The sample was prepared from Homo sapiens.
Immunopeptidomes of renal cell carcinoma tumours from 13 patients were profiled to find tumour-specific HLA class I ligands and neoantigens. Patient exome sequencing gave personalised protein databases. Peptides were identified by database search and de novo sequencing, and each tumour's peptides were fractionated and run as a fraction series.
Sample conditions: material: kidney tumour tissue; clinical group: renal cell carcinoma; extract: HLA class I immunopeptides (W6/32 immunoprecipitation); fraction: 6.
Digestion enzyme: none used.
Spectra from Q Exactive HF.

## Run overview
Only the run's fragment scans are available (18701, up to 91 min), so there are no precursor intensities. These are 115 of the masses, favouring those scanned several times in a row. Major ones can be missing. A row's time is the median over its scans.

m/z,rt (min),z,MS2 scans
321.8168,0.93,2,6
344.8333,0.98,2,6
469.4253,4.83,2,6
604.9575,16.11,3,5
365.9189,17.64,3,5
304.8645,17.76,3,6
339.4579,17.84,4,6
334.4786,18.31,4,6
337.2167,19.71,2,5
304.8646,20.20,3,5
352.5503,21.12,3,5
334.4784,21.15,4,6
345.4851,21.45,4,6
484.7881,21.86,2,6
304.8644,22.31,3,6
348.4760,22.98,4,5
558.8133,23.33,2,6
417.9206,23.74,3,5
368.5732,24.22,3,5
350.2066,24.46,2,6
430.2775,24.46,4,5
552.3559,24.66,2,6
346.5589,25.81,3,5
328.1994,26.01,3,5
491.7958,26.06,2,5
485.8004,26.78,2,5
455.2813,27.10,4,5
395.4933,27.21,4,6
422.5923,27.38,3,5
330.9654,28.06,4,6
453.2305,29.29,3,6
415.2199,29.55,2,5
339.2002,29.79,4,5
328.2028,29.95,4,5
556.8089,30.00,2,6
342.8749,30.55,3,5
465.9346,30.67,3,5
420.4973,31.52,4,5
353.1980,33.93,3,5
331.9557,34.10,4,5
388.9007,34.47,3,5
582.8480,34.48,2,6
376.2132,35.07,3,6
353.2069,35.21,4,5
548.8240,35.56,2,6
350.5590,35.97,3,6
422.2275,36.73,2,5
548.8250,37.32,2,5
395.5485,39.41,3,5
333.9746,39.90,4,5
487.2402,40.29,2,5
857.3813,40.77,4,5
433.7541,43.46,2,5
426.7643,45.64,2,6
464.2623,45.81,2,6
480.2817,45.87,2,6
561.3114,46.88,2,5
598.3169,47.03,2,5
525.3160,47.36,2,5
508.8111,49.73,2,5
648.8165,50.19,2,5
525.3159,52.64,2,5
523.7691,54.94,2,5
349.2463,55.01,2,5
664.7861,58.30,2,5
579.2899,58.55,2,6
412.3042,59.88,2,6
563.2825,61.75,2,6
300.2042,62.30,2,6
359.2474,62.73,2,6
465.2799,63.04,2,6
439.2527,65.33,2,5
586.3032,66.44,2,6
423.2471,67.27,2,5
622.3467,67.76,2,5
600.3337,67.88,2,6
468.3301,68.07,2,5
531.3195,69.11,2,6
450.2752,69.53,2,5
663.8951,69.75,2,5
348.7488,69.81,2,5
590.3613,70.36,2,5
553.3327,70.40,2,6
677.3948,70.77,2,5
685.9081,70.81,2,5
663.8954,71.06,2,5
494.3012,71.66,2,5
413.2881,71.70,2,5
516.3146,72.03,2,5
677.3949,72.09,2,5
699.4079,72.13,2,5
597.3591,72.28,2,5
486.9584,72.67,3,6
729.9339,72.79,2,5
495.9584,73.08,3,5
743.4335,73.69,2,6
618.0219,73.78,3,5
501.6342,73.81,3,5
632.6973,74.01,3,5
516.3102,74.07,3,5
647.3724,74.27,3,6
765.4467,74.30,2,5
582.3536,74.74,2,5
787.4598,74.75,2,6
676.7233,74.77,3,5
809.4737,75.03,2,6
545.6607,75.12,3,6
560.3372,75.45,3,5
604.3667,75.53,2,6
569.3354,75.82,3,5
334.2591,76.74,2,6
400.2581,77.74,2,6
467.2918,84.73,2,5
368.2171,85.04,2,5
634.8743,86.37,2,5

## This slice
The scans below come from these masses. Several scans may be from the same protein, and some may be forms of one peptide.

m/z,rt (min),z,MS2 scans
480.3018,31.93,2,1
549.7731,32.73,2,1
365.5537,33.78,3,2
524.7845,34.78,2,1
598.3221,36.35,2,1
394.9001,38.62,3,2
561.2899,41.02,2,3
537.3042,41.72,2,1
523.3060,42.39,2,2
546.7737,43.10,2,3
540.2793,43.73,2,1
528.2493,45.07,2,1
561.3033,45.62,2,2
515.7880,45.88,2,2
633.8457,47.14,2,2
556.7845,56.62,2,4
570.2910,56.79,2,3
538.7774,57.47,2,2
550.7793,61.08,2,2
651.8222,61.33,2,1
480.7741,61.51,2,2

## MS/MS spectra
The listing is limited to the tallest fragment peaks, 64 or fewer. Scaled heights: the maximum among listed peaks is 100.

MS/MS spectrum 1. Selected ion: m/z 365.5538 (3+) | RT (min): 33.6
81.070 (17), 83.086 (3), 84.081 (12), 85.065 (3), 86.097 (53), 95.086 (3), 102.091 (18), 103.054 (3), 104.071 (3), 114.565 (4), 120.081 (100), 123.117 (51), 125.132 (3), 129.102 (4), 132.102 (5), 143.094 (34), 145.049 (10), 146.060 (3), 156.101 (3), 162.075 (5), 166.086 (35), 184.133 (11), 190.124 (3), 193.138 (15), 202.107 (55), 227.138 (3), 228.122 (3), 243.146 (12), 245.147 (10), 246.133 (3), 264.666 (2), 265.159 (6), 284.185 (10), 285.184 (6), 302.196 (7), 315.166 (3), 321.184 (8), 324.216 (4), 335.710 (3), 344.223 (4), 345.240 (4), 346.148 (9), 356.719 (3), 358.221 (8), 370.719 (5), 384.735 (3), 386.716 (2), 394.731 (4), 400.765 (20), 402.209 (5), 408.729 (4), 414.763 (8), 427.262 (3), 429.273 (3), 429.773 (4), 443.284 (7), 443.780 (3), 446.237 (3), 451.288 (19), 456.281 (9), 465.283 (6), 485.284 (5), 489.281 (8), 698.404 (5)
Candidate peptides:
1) LARRFALTF (0.90)
From: Cohesin subunit SA-1 (STAG1, Q8WVM7) (or a close relative)
Peak annotations: 166.09: y1, 358.22: b6++, 414.76: b7++, 465.28: b8++, 698.40: b6-NH3, 456.28: b8-H2O++, 86.10: immonium L/I, 120.08: immonium F

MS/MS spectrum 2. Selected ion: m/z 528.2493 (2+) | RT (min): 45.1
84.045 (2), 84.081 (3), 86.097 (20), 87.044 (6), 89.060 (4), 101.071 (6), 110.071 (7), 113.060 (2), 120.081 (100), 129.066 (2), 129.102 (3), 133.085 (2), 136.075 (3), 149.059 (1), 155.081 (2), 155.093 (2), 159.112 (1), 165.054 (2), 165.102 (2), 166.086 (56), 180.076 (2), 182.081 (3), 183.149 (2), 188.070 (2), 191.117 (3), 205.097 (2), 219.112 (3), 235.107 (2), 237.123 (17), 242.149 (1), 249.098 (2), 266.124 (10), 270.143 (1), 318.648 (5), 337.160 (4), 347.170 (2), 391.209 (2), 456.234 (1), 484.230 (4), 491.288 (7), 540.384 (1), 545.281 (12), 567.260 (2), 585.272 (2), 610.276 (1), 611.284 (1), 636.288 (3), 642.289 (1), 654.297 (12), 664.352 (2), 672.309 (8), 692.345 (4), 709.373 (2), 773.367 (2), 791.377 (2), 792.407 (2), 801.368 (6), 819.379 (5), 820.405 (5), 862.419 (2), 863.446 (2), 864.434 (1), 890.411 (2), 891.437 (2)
Candidate peptides:
1) HQAFTSFAF (0.99)
From: C-type lectin domain family 18 member A (CLEC18A, A5D8T8) (or a close relative)
Peak annotations: 166.09: y1, 237.12: y2, 266.12: b2, 337.16: b3, 484.23: b4, 585.27: b5, 672.31: b6, 819.38: b7, 890.41: b8, 219.11: y2-H2O, 249.10: b2-NH3, 567.26: b5-H2O, 654.30: b6-H2O, 801.37: b7-H2O, 456.23: a4, 791.38: a7, 862.42: a8, 235.11: internal SF, 347.17: internal QAF, 84.05: immonium Q-NH3, 101.07: immonium Q, 110.07: immonium H, 120.08: immonium F

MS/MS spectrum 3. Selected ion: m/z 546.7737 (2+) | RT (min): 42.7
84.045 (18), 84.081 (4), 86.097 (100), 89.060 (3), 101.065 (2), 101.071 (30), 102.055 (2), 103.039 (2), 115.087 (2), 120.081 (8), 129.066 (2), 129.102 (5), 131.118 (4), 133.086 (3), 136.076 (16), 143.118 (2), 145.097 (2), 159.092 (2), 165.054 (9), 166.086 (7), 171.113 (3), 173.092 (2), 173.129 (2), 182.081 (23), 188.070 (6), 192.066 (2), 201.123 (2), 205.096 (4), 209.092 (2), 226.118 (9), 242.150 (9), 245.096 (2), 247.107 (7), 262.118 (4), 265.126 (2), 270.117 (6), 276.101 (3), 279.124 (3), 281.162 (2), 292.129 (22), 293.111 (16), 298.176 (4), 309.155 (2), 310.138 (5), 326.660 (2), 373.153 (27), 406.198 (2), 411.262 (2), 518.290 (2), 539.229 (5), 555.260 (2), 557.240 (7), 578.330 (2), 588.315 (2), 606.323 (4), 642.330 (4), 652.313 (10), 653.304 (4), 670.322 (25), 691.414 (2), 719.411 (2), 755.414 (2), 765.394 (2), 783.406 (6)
Candidate peptides:
1) PQM(+15.99)PSLLQY (0.99)
From: General transcription factor IIH subunit 3 (GTF2H3, Q13889)
Peak annotations: 182.08: y1, 310.14: y2, 226.12: b2, 373.15: b3, 557.24: b5, 670.32: b6, 783.41: b7, 292.13: y2-H2O, 293.11: y2-NH3, 406.20: y3-NH3, 209.09: b2-NH3, 309.16: b3-CH4SO, 539.23: b5-H2O, 606.32: b6-CH4SO, 652.31: b6-H2O, 719.41: b7-CH4SO, 765.39: b7-H2O, 642.33: a6, 755.41: a7, 173.13: internal SL-CO, 201.12: internal SL, 242.15: internal LQ, 245.10: internal M(+15.99)P, 276.10: internal QM(+15.99), 298.18: internal PSL, 411.26: internal PSLL, 84.05: immonium Q-NH3, 86.10: immonium L/I, 101.07: immonium Q, 136.08: immonium Y

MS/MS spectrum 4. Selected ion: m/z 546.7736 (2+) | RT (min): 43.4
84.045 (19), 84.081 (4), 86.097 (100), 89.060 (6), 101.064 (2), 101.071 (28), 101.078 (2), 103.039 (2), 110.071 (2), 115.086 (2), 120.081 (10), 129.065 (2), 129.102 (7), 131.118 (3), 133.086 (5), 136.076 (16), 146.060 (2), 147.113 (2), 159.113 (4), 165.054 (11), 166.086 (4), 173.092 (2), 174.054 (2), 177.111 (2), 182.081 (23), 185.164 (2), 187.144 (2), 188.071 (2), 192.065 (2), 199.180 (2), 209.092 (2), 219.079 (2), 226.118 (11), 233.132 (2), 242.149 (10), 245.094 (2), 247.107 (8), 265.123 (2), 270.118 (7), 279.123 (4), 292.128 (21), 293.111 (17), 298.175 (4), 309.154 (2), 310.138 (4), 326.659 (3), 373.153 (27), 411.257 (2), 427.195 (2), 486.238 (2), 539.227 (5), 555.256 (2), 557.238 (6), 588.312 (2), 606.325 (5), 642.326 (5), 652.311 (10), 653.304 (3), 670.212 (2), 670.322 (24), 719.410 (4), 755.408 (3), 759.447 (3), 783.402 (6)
Same precursor as scan 3. Recurring here: scan 3's b2, b3, b5, b6, b7, y1 and y2.
Candidate peptides:
1) PQM(+15.99)PSLLQY (0.99)
From: General transcription factor IIH subunit 3 (GTF2H3, Q13889)
Peak annotations: 182.08: y1, 310.14: y2, 226.12: b2, 373.15: b3, 557.24: b5, 670.32: b6, 783.40: b7, 292.13: y2-H2O, 293.11: y2-NH3, 209.09: b2-NH3, 309.15: b3-CH4SO, 539.23: b5-H2O, 606.33: b6-CH4SO, 652.31: b6-H2O, 719.41: b7-CH4SO, 642.33: a6, 755.41: a7, 242.15: internal LQ, 245.09: internal M(+15.99)P, 298.18: internal PSL, 411.26: internal PSLL, 84.05: immonium Q-NH3, 86.10: immonium L/I, 101.07: immonium Q, 136.08: immonium Y

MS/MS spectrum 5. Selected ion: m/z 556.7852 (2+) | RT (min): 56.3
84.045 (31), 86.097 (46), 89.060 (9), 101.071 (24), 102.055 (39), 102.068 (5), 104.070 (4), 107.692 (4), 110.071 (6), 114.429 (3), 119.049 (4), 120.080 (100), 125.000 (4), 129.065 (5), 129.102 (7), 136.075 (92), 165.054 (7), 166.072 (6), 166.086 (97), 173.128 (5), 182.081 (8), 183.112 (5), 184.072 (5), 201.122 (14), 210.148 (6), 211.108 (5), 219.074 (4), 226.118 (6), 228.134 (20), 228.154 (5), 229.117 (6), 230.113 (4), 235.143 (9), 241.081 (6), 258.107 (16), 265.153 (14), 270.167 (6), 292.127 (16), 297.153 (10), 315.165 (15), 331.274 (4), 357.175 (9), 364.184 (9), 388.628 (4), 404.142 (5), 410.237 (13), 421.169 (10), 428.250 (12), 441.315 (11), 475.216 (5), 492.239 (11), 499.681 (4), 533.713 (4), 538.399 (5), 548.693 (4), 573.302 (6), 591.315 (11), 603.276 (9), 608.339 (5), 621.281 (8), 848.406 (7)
Candidate peptides:
1) VQSLYQEVF (0.99)
From: Endoplasmic reticulum membrane sensor NFE2L1 (NFE2L1, Q14494)
Peak annotations: 166.09: y1, 265.15: y2, 228.13: b2, 315.17: b3, 428.25: b4, 591.32: b5, 848.41: b7, 211.11: b2-NH3, 297.15: b3-H2O, 410.24: b4-H2O, 573.30: b5-H2O, 173.13: internal SL-CO, 183.11: internal SL-H2O, 201.12: internal SL, 229.12: internal EV, 230.11: internal QE-CO, 258.11: internal QE, 292.13: internal YQ, 357.18: internal QEV, 364.18: internal SLY, 421.17: internal YQE, 84.05: immonium E-H2O, 86.10: immonium L/I, 101.07: immonium Q, 102.06: immonium E, 120.08: immonium F, 136.08: immonium Y

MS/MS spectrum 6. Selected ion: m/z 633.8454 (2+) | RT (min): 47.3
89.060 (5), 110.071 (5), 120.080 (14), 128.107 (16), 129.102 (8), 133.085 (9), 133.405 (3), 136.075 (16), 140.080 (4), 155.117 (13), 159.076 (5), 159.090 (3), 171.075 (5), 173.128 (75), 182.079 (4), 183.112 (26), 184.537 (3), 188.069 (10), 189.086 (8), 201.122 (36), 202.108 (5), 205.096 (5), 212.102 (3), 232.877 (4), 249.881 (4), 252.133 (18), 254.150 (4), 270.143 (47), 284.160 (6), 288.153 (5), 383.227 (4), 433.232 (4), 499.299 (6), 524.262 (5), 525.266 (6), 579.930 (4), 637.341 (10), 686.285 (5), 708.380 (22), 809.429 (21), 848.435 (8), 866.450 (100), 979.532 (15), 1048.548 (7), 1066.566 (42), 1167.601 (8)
Candidate peptides:
1) VTSIGTAIRYW (0.99)
From: E3 ubiquitin-protein ligase MARCHF6 (MARCHF6, O60337)
Peak annotations: 205.10: y1, 524.26: y3, 637.34: y4, 708.38: y5, 809.43: y6, 866.45: y7, 979.53: y8, 1066.57: y9, 1167.60: y10, 201.12: b2, 288.15: b3, 848.44: y7-H2O, 1048.55: y9-H2O, 525.27: y9-NH3++, 183.11: b2-H2O, 270.14: b3-H2O, 383.23: b4-H2O, 173.13: a2, 159.08: internal GT, 171.08: internal TS-H2O, 189.09: internal TS, 136.08: immonium Y, 159.09: immonium W

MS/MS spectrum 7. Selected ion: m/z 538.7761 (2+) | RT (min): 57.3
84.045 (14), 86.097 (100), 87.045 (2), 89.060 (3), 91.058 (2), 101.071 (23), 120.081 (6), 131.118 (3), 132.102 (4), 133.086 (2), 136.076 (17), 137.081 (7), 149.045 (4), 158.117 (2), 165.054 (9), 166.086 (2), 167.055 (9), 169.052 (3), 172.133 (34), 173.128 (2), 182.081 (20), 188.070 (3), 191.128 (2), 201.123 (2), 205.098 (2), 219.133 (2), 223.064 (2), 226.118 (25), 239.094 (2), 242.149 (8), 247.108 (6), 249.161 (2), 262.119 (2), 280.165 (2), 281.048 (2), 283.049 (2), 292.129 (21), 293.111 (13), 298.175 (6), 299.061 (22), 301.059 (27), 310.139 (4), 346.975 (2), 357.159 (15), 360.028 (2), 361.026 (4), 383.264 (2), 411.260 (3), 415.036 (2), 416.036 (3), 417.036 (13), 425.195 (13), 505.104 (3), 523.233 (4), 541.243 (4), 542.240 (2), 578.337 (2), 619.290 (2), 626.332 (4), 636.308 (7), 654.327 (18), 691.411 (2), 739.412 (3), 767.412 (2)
Compared with scan 4, the neutral mass is about 15.99 Da lighter. Recurring here: that scan's b2, y1 and y2. Moved by the same mass: scan 4's b3 to 357.16, b5 to 541.24, b6 to 654.33, b7 to 767.41.
Candidate peptides:
1) PQMPSLLQY (0.99)
From: General transcription factor IIH subunit 3 (GTF2H3, Q13889)
Peak annotations: 182.08: y1, 310.14: y2, 226.12: b2, 357.16: b3, 541.24: b5, 654.33: b6, 767.41: b7, 292.13: y2-H2O, 293.11: y2-NH3, 523.23: b5-H2O, 626.33: a6, 739.41: a7, 173.13: internal SL-CO, 201.12: internal SL, 242.15: internal LQ, 280.17: internal PSL-H2O, 298.18: internal PSL, 411.26: internal PSLL, 84.05: immonium Q-NH3, 86.10: immonium L/I, 101.07: immonium Q, 136.08: immonium Y

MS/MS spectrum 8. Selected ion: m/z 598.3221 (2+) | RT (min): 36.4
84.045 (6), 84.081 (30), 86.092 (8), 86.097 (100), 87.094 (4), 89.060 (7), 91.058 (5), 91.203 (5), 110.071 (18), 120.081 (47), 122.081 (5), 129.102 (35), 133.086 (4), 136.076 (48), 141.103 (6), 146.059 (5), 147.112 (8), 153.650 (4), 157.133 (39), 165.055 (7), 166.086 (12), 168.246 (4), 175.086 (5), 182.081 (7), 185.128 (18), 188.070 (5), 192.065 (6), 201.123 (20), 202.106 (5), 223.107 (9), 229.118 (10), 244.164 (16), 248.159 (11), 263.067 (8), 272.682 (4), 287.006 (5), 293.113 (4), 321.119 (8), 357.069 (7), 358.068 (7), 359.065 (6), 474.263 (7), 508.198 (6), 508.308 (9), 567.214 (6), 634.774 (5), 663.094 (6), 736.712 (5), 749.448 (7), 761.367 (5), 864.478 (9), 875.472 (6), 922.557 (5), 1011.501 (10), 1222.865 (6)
Candidate peptides:
1) AIM(+15.99)DAGIFITK (0.99)
From: Phosphatidylinositol-3,5-bisphosphate 3-phosphatase MTMR8 (MTMR8, Q96EF0)
Peak annotations: 147.11: y1, 248.16: y2, 508.31: y4, 749.45: y7, 864.48: y8, 1011.50: y9, 185.13: b2, 129.10: y1-H2O, 157.13: a2, 84.08: immonium K-NH3, 86.10: immonium L/I, 120.08: immonium F

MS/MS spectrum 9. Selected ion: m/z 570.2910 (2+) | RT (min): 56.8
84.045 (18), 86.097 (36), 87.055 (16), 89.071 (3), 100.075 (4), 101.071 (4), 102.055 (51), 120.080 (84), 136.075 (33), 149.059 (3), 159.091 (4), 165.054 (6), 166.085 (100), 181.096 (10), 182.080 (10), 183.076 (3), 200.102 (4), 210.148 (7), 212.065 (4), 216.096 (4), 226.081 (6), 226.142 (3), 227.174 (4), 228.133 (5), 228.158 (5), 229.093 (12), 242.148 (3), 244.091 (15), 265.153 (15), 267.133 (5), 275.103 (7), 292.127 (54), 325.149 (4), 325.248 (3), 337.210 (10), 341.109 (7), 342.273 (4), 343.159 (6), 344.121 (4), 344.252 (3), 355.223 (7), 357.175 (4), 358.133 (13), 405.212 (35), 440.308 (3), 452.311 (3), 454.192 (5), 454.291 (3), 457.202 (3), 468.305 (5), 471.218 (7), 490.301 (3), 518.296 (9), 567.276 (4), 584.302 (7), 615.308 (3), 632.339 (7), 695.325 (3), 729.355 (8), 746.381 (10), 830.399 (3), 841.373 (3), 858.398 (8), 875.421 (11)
Candidate peptides:
1) YQILNNEVF (0.99)
From: Cytoplasmic FMR1-interacting protein 2 (CYFIP2, Q96F07)
Peak annotations: 166.09: y1, 265.15: y2, 292.13: b2, 405.21: b3, 518.30: b4, 632.34: b5, 746.38: b6, 875.42: b7, 275.10: b2-NH3, 615.31: b5-NH3, 729.36: b6-NH3, 858.40: b7-NH3, 490.30: a4, 216.10: internal NE-CO, 226.08: internal NE-H2O, 227.17: internal IL, 228.13: internal LN, 229.09: internal NN, 242.15: internal QI, 244.09: internal NE, 325.15: internal NEV-H2O, 343.16: internal NEV, 358.13: internal NNE, 457.20: internal NNEV, 471.22: internal LNNE, 84.05: immonium E-H2O, 86.10: immonium L/I, 87.06: immonium N, 101.07: immonium Q, 102.06: immonium E, 120.08: immonium F, 136.08: immonium Y

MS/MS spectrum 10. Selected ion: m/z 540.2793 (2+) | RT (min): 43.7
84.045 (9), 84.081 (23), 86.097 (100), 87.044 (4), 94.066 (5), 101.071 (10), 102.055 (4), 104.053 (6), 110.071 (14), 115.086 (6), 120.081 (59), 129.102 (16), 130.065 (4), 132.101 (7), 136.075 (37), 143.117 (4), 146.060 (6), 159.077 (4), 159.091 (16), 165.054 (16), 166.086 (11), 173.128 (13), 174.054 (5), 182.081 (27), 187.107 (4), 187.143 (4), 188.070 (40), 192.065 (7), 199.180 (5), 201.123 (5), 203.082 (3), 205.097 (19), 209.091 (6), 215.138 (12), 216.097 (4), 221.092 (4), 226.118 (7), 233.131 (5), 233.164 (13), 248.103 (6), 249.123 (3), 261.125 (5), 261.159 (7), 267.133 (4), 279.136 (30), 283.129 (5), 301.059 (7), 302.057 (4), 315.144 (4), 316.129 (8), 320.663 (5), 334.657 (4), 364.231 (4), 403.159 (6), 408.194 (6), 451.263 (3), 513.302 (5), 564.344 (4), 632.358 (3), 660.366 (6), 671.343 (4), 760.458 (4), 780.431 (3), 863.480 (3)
Candidate peptides:
1) KAAELFSQW (0.90)
From: Endoplasmic reticulum aminopeptidase 2 (ERAP2, Q6P179)
Peak annotations: 205.10: y1, 513.30: b5, 660.37: b6, 315.14: y2-H2O, 316.13: y2-NH3, 403.16: y3-NH3, 84.05: immonium E-H2O, 84.08: immonium K-NH3, 86.10: immonium L/I, 101.07: immonium Q, 102.06: immonium E, 120.08: immonium F, 159.09: immonium W

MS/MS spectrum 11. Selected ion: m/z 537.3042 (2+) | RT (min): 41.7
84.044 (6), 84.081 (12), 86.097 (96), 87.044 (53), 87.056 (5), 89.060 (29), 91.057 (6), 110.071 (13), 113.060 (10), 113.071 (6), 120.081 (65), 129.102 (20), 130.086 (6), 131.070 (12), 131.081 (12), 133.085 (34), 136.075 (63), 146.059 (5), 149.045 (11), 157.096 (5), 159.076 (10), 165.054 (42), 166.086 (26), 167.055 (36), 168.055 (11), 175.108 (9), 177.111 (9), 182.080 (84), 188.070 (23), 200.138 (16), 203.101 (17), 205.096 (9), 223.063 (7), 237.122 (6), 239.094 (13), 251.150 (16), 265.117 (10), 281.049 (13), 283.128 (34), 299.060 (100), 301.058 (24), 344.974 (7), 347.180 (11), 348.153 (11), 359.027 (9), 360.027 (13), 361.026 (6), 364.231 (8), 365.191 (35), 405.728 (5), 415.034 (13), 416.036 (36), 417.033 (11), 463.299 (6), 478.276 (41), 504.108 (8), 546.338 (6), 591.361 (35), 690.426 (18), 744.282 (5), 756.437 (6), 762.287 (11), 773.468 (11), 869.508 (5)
Candidate peptides:
1) NIHLLVTTY (0.99)
From: Activity-dependent neuroprotector homeobox protein (ADNP, Q9H2P0)
Peak annotations: 182.08: y1, 283.13: y2, 365.19: b3, 478.28: b4, 591.36: b5, 690.43: b6, 265.12: y2-H2O, 347.18: b3-H2O, 773.47: b7-H2O, 87.06: a1, 200.14: a2, 364.23: internal IHL, 463.30: internal HLLV, 86.10: immonium L/I, 110.07: immonium H, 136.08: immonium Y

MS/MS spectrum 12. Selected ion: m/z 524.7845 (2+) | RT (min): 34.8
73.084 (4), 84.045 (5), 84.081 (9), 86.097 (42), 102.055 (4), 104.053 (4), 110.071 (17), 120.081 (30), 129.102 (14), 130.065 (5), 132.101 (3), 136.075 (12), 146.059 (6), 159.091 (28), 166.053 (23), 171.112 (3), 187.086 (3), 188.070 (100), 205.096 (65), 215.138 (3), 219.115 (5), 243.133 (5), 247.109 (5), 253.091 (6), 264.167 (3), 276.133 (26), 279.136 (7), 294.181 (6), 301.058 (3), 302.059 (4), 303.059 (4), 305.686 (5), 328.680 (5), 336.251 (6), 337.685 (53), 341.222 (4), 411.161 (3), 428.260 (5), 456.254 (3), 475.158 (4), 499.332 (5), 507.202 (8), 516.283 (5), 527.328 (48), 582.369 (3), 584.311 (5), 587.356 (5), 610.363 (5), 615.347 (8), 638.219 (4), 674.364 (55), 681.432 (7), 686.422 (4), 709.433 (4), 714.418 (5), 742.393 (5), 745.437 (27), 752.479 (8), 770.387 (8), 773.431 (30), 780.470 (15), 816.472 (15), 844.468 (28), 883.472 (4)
Candidate peptides:
1) RAVTVM(+15.99)VAW (0.99)
From: E3 ubiquitin-protein ligase MARCHF6 (MARCHF6, O60337)
Peak annotations: 205.10: y1, 276.13: y2, 428.26: b4, 527.33: b5, 264.17: b5++, 674.36: b6, 337.69: b6++, 773.43: b7, 844.47: b8, 187.09: y1-H2O, 610.36: b6-CH4SO, 328.68: b6-H2O++, 709.43: b7-CH4SO, 780.47: b8-CH4SO, 499.33: a5, 745.44: a7, 816.47: a8, 171.11: internal AV, 219.12: internal VM(+15.99)-CO, 247.11: internal VM(+15.99), 104.05: immonium M, 159.09: immonium W

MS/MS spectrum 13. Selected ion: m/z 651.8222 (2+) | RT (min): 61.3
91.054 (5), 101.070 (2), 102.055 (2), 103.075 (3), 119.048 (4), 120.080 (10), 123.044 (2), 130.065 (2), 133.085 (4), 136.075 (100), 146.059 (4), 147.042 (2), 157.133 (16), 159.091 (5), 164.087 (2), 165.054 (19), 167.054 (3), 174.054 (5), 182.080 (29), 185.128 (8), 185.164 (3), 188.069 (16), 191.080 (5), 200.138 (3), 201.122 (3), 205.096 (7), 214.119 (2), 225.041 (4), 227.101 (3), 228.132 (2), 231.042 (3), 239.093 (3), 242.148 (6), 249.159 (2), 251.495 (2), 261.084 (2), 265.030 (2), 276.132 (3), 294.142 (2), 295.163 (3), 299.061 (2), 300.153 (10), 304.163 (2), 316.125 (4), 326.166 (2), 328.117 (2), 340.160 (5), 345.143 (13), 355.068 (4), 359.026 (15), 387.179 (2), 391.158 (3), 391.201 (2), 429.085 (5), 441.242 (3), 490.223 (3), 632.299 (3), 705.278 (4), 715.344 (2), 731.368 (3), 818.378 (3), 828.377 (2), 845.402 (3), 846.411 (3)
Candidate peptides:
1) IQFENVNIYY (0.99)
From: Amyloid beta A4 precursor protein-binding family B member 1-interacting protein (APBB1IP, Q7Z5R6)
Peak annotations: 182.08: y1, 345.14: y2, 242.15: b2, 632.30: b5, 731.37: b6, 845.40: b7, 828.38: b7-NH3, 200.14: internal NI-CO, 214.12: internal NV, 228.13: internal NI, 276.13: internal QF, 391.16: internal FEN, 441.24: internal NVNI, 490.22: internal FENV, 101.07: immonium Q, 102.06: immonium E, 120.08: immonium F, 136.08: immonium Y

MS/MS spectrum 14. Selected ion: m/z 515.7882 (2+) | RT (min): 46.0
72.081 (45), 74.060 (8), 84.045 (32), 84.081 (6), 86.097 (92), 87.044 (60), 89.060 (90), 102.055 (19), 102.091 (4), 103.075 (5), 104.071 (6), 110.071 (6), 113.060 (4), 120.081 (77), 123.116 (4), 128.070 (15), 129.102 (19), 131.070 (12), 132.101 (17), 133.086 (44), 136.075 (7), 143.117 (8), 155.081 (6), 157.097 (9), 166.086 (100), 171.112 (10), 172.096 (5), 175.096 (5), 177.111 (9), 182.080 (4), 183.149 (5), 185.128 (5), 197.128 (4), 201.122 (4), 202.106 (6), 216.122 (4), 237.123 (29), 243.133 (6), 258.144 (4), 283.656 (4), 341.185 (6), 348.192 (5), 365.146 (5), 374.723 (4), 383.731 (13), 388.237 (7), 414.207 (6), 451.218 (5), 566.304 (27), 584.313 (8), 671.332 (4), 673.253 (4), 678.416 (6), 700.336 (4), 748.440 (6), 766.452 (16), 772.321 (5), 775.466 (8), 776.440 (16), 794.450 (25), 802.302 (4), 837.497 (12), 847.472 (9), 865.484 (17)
Candidate peptides:
1) EQRIGPLAF (0.99)
From: F-box DNA helicase 1 (FBH1, Q8NFZ0)
Peak annotations: 166.09: y1, 237.12: y2, 414.21: b3, 584.31: b5, 341.19: b6++, 794.45: b7, 865.48: b8, 566.30: b5-H2O, 283.66: b5-H2O++, 776.44: b7-H2O, 847.47: b8-H2O, 102.06: a1, 766.45: a7, 143.12: internal IG-CO, 155.08: internal GP, 171.11: internal IG, 185.13: internal LA, 84.05: immonium E-H2O, 86.10: immonium L/I, 120.08: immonium F

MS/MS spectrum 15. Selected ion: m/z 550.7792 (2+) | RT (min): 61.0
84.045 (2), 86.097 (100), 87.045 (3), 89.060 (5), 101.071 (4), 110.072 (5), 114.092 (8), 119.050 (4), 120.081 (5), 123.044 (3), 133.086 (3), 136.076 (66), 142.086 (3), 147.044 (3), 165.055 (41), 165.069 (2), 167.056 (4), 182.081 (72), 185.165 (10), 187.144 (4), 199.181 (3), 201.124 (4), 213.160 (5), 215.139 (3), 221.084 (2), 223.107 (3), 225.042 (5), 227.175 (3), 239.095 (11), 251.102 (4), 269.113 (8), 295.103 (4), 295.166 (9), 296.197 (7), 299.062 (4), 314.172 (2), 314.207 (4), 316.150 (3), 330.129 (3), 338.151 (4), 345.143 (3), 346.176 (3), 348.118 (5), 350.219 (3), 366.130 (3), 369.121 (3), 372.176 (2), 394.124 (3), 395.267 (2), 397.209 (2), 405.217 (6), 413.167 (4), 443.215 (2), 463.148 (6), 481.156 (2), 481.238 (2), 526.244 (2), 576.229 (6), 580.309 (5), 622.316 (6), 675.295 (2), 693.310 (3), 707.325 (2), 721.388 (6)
Candidate peptides:
1) LVDDYSLLY (0.98)
From: Proline-serine-threonine phosphatase-interacting protein 2 (PSTPIP2, Q9H939)
Peak annotations: 182.08: y1, 295.17: y2, 213.16: b2, 443.22: b4, 693.31: b6, 675.30: b6-H2O, 185.17: a2, 199.18: internal LL-CO, 201.12: internal SL, 223.11: internal YS-CO, 227.18: internal LL, 251.10: internal YS, 296.20: internal SLL-H2O, 314.21: internal SLL, 330.13: internal VDD, 348.12: internal DYS-H2O, 366.13: internal DYS, 394.12: internal DDY, 481.16: internal DDYS, 86.10: immonium L/I, 136.08: immonium Y

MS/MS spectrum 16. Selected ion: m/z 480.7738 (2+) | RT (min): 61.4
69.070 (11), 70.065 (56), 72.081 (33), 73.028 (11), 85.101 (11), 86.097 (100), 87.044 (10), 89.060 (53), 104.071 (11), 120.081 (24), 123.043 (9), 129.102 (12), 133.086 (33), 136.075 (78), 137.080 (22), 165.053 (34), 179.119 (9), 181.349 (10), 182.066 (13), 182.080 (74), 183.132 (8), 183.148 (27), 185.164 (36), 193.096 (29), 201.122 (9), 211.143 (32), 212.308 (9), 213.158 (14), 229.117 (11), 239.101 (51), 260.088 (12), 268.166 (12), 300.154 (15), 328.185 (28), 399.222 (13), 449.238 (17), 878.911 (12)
Candidate peptides:
1) LVDLAPLGY (0.98)
From: Probable E3 ubiquitin-protein ligase DTX2 (DTX2, Q86UW9)
Peak annotations: 182.08: y1, 239.10: y2, 449.24: y4, 213.16: b2, 328.19: b3, 185.16: a2, 183.15: internal PL-CO, 201.12: internal DL-CO, 211.14: internal PL, 229.12: internal DL, 268.17: internal PLG, 300.15: internal DLA, 399.22: internal VDLA, 70.07: immonium P, 72.08: immonium V, 86.10: immonium L/I, 136.08: immonium Y

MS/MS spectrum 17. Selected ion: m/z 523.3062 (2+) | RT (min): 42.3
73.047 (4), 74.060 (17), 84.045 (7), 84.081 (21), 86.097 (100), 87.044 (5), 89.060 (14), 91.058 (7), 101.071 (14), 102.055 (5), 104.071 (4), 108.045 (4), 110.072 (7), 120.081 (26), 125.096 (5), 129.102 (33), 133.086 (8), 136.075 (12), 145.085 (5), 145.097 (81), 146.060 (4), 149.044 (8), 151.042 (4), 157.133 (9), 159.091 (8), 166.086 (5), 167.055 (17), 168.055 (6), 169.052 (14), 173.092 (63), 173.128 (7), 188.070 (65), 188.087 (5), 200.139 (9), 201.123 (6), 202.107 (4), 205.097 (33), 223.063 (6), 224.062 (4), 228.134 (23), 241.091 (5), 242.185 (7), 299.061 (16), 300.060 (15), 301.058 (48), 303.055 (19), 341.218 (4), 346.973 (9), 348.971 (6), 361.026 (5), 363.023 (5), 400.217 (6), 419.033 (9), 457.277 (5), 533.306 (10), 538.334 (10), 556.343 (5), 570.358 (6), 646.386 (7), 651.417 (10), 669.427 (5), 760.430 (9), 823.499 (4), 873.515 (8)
Candidate peptides:
1) TALNIKTVW (0.99)
From: Amino acid transporter heavy chain SLC3A1 (SLC3A1, Q07837)
Peak annotations: 205.10: y1, 533.31: y4, 646.39: y5, 760.43: y6, 873.52: y7, 173.09: b2, 400.22: b4, 823.50: b8-H2O, 74.06: a1, 145.10: a2, 341.22: internal LNI, 457.28: internal NIKT, 84.08: immonium K-NH3, 86.10: immonium L/I, 159.09: immonium W

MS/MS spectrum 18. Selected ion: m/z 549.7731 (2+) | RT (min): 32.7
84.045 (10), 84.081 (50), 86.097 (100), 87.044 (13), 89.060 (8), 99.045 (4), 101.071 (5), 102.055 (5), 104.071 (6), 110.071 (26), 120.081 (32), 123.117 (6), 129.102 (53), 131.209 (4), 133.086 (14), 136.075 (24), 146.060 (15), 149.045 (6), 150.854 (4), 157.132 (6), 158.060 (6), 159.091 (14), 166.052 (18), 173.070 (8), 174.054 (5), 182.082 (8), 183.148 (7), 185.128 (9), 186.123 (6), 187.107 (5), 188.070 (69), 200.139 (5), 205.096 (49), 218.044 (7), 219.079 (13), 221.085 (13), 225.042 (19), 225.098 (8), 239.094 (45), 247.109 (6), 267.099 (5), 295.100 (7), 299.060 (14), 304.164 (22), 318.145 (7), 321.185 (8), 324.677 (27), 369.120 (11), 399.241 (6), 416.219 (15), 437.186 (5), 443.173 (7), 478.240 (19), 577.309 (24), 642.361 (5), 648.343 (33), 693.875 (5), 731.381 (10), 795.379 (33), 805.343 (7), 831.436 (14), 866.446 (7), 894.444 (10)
Candidate peptides:
1) HSGPVVAM(+15.99)VW (0.99)
From: Nucleoside diphosphate kinase A (NME1, P15531)
Peak annotations: 205.10: y1, 304.16: y2, 225.10: b2, 478.24: b5, 577.31: b6, 648.34: b7, 324.68: b7++, 795.38: b8, 894.44: b9, 731.38: b8-CH4SO, 318.15: internal VAM(+15.99), 110.07: immonium H, 159.09: immonium W

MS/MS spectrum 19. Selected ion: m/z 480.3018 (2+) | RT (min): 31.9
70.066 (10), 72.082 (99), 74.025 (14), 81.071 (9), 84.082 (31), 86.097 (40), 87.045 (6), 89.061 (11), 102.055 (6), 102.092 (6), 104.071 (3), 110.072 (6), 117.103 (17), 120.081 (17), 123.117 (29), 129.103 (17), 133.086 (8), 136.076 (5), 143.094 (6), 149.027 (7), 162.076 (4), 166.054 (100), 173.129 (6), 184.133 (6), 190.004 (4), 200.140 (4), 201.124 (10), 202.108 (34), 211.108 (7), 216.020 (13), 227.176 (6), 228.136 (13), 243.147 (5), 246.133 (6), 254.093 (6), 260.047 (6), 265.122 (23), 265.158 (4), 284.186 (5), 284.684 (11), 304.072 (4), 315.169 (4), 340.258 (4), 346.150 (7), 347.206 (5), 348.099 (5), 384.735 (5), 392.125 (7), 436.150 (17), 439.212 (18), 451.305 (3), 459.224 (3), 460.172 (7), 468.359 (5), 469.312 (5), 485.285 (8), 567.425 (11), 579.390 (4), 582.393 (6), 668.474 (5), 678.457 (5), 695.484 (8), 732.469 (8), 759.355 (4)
Candidate peptides:
1) VQKLLLVM(+15.99) (0.85)
From: HMG box-containing protein 1 (HBP1, O60381)
Peak annotations: 166.05: y1, 265.12: y2, 732.47: y6, 228.14: b2, 469.31: b4, 582.39: b5, 695.48: b6, 102.06: y1-CH4SO, 201.12: y2-CH4SO, 668.47: y6-CH4SO, 211.11: b2-NH3, 451.31: b4-H2O, 678.46: b6-NH3, 200.14: a2, 227.18: internal LL, 340.26: internal LLL, 72.08: immonium V, 84.08: immonium K-NH3, 86.10: immonium L/I

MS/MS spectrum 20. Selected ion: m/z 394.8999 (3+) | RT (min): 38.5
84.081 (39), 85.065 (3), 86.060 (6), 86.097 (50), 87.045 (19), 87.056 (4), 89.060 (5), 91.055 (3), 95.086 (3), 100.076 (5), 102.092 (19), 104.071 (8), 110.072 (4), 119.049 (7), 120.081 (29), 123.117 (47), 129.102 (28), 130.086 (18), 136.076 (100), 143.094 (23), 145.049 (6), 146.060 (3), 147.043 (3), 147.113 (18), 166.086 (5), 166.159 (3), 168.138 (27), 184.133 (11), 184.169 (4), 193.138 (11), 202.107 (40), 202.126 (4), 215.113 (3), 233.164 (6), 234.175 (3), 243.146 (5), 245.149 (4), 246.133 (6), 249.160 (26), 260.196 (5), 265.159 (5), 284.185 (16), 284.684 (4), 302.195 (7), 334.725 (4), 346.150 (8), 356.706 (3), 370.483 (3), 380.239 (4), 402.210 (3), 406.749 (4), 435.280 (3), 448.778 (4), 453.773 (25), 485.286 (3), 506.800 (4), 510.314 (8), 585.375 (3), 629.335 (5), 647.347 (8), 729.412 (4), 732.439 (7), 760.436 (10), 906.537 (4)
Candidate peptides:
1) YLFERLTLK (0.99)
From: Ferritin light chain (FTL, P02792)
Peak annotations: 147.11: y1, 260.20: y2, 380.24: y6++, 906.54: y7, 453.77: y7++, 510.31: y8++, 129.10: y1-H2O, 130.09: y1-NH3, 249.16: a2, 84.08: immonium K-NH3, 86.10: immonium L/I, 120.08: immonium F, 136.08: immonium Y

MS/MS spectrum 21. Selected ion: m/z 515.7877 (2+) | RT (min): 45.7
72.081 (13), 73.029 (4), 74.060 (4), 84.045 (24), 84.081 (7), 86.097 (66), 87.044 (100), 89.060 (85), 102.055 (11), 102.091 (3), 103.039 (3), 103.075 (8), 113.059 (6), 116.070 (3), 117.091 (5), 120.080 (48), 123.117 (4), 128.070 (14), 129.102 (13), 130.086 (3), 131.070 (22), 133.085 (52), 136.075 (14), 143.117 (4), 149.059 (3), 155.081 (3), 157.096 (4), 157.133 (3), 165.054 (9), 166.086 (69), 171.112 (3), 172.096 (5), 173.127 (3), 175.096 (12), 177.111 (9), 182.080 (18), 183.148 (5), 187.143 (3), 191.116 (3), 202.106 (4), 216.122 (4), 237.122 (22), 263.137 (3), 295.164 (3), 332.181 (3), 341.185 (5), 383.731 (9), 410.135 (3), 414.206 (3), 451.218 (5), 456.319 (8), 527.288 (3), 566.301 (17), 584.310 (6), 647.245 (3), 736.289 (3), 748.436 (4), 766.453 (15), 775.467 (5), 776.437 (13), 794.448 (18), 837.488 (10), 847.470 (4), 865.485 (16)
Same precursor as scan 14 and at about the same time. Recurring here: scan 14's b3, b5, b6++, b7, b8, y1 and y2.
Candidate peptides:
1) EQRIGPLAF (0.99)
From: F-box DNA helicase 1 (FBH1, Q8NFZ0)
Peak annotations: 166.09: y1, 237.12: y2, 414.21: b3, 527.29: b4, 584.31: b5, 341.19: b6++, 794.45: b7, 865.49: b8, 566.30: b5-H2O, 332.18: b6-H2O++, 776.44: b7-H2O, 847.47: b8-H2O, 102.06: a1, 766.45: a7, 837.49: a8, 84.05: immonium E-H2O, 86.10: immonium L/I, 120.08: immonium F

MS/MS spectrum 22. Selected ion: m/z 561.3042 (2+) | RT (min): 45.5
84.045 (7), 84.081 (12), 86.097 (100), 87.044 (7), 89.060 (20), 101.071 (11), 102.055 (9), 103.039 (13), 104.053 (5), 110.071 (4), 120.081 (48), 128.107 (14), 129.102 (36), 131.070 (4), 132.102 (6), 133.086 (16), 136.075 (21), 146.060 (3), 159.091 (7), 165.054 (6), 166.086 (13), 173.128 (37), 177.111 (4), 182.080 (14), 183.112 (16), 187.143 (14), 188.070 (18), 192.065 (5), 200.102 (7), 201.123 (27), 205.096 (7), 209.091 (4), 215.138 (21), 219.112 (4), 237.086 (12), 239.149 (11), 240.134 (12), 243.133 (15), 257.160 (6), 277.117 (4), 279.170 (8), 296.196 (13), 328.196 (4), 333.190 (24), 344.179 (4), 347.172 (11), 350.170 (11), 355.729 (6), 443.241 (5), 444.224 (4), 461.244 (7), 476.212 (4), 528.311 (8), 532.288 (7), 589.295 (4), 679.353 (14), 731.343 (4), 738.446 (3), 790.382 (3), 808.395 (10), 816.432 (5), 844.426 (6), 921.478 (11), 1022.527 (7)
Candidate peptides:
1) VTLEFAQKW (0.99)
From: Aminoacylase-1 (ACY1, Q03154)
Peak annotations: 205.10: y1, 333.19: y2, 461.24: y3, 532.29: y4, 679.35: y5, 808.40: y6, 921.48: y7, 1022.53: y8, 201.12: b2, 443.24: y3-H2O, 444.22: y3-NH3, 790.38: y6-H2O, 183.11: b2-H2O, 296.20: b3-H2O, 173.13: a2, 187.14: internal TL-CO, 200.10: internal AQ, 215.14: internal TL, 219.11: internal FA, 243.13: internal LE, 257.16: internal QK, 277.12: internal EF, 328.20: internal AQK, 344.18: internal TLE, 347.17: internal FAQ, 476.21: internal EFAQ, 84.05: immonium E-H2O, 84.08: immonium K-NH3, 86.10: immonium L/I, 101.07: immonium Q, 102.06: immonium E, 120.08: immonium F, 159.09: immonium W

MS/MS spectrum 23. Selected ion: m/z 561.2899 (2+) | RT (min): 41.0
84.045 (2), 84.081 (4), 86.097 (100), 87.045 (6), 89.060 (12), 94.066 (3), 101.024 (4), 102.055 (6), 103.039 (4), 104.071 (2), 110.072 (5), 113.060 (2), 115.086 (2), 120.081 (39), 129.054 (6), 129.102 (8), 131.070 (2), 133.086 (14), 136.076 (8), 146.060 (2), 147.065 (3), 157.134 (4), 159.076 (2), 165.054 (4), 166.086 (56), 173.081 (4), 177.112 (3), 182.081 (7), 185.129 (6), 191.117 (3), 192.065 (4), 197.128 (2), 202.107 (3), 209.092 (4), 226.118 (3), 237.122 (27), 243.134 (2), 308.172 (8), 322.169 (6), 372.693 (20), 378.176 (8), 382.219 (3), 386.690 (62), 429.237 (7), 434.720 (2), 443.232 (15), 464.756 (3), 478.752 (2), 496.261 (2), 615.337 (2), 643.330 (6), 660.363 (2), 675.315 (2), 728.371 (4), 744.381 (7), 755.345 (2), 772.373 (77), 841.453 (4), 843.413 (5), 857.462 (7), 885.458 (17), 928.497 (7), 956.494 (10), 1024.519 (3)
Candidate peptides:
1) PQRNFEIAF (0.99)
From: Calcium uptake protein 1, mitochondrial (MICU1, Q9BPX6)
Peak annotations: 166.09: y1, 237.12: y2, 1024.52: y8, 226.12: b2, 382.22: b3, 496.26: b4, 643.33: b5, 322.17: b5++, 772.37: b6, 386.69: b6++, 885.46: b7, 443.23: b7++, 956.49: b8, 478.75: b8++, 209.09: b2-NH3, 755.35: b6-NH3, 378.18: b6-NH3++, 434.72: b7-NH3++, 615.34: a5, 744.38: a6, 857.46: a7, 928.50: a8, 157.13: internal IA-CO, 185.13: internal IA, 243.13: internal EI, 84.05: immonium E-H2O, 86.10: immonium L/I, 102.06: immonium E, 120.08: immonium F

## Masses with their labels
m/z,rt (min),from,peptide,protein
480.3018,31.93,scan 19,VQKLLLVM(+15.99),HBP1
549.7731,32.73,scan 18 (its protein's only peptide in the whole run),HSGPVVAM(+15.99)VW,NME1 (rests on one peptide)
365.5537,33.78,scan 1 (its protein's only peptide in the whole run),LARRFALTF,STAG1 (or a close relative) (rests on one peptide)
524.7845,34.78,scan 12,RAVTVM(+15.99)VAW,MARCHF6
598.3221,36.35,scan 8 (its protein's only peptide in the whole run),AIM(+15.99)DAGIFITK,MTMR8 (rests on one peptide)
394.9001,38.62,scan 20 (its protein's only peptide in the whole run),YLFERLTLK,FTL (rests on one peptide)
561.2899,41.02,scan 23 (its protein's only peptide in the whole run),PQRNFEIAF,MICU1 (rests on one peptide)
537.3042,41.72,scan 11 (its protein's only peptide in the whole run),NIHLLVTTY,ADNP (rests on one peptide)
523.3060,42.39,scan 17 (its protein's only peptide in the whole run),TALNIKTVW,SLC3A1 (rests on one peptide)
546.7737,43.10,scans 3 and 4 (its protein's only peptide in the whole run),PQM(+15.99)PSLLQY,GTF2H3 (rests on one peptide)
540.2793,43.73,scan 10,KAAELFSQW,ERAP2
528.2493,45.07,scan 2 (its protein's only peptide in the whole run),HQAFTSFAF,CLEC18A (or a close relative) (rests on one peptide)
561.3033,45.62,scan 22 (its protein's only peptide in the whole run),VTLEFAQKW,ACY1 (rests on one peptide)
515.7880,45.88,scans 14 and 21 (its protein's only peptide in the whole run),EQRIGPLAF,FBH1 (rests on one peptide)
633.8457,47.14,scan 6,VTSIGTAIRYW,MARCHF6
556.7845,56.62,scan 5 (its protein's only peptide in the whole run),VQSLYQEVF,NFE2L1 (rests on one peptide)
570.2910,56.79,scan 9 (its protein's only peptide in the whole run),YQILNNEVF,CYFIP2 (rests on one peptide)
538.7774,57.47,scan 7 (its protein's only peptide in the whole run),PQMPSLLQY,GTF2H3 (rests on one peptide)
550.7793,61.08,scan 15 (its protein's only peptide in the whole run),LVDDYSLLY,PSTPIP2 (rests on one peptide)
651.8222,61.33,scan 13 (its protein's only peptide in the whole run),IQFENVNIYY,APBB1IP (rests on one peptide)
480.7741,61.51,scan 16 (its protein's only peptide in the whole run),LVDLAPLGY,DTX2 (rests on one peptide)

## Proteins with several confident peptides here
- Scans 6 and 12: 2 peptides of E3 ubiquitin-protein ligase MARCHF6 (MARCHF6, O60337). These scans cover residues 83-93 and 690-698 of its 910 residues.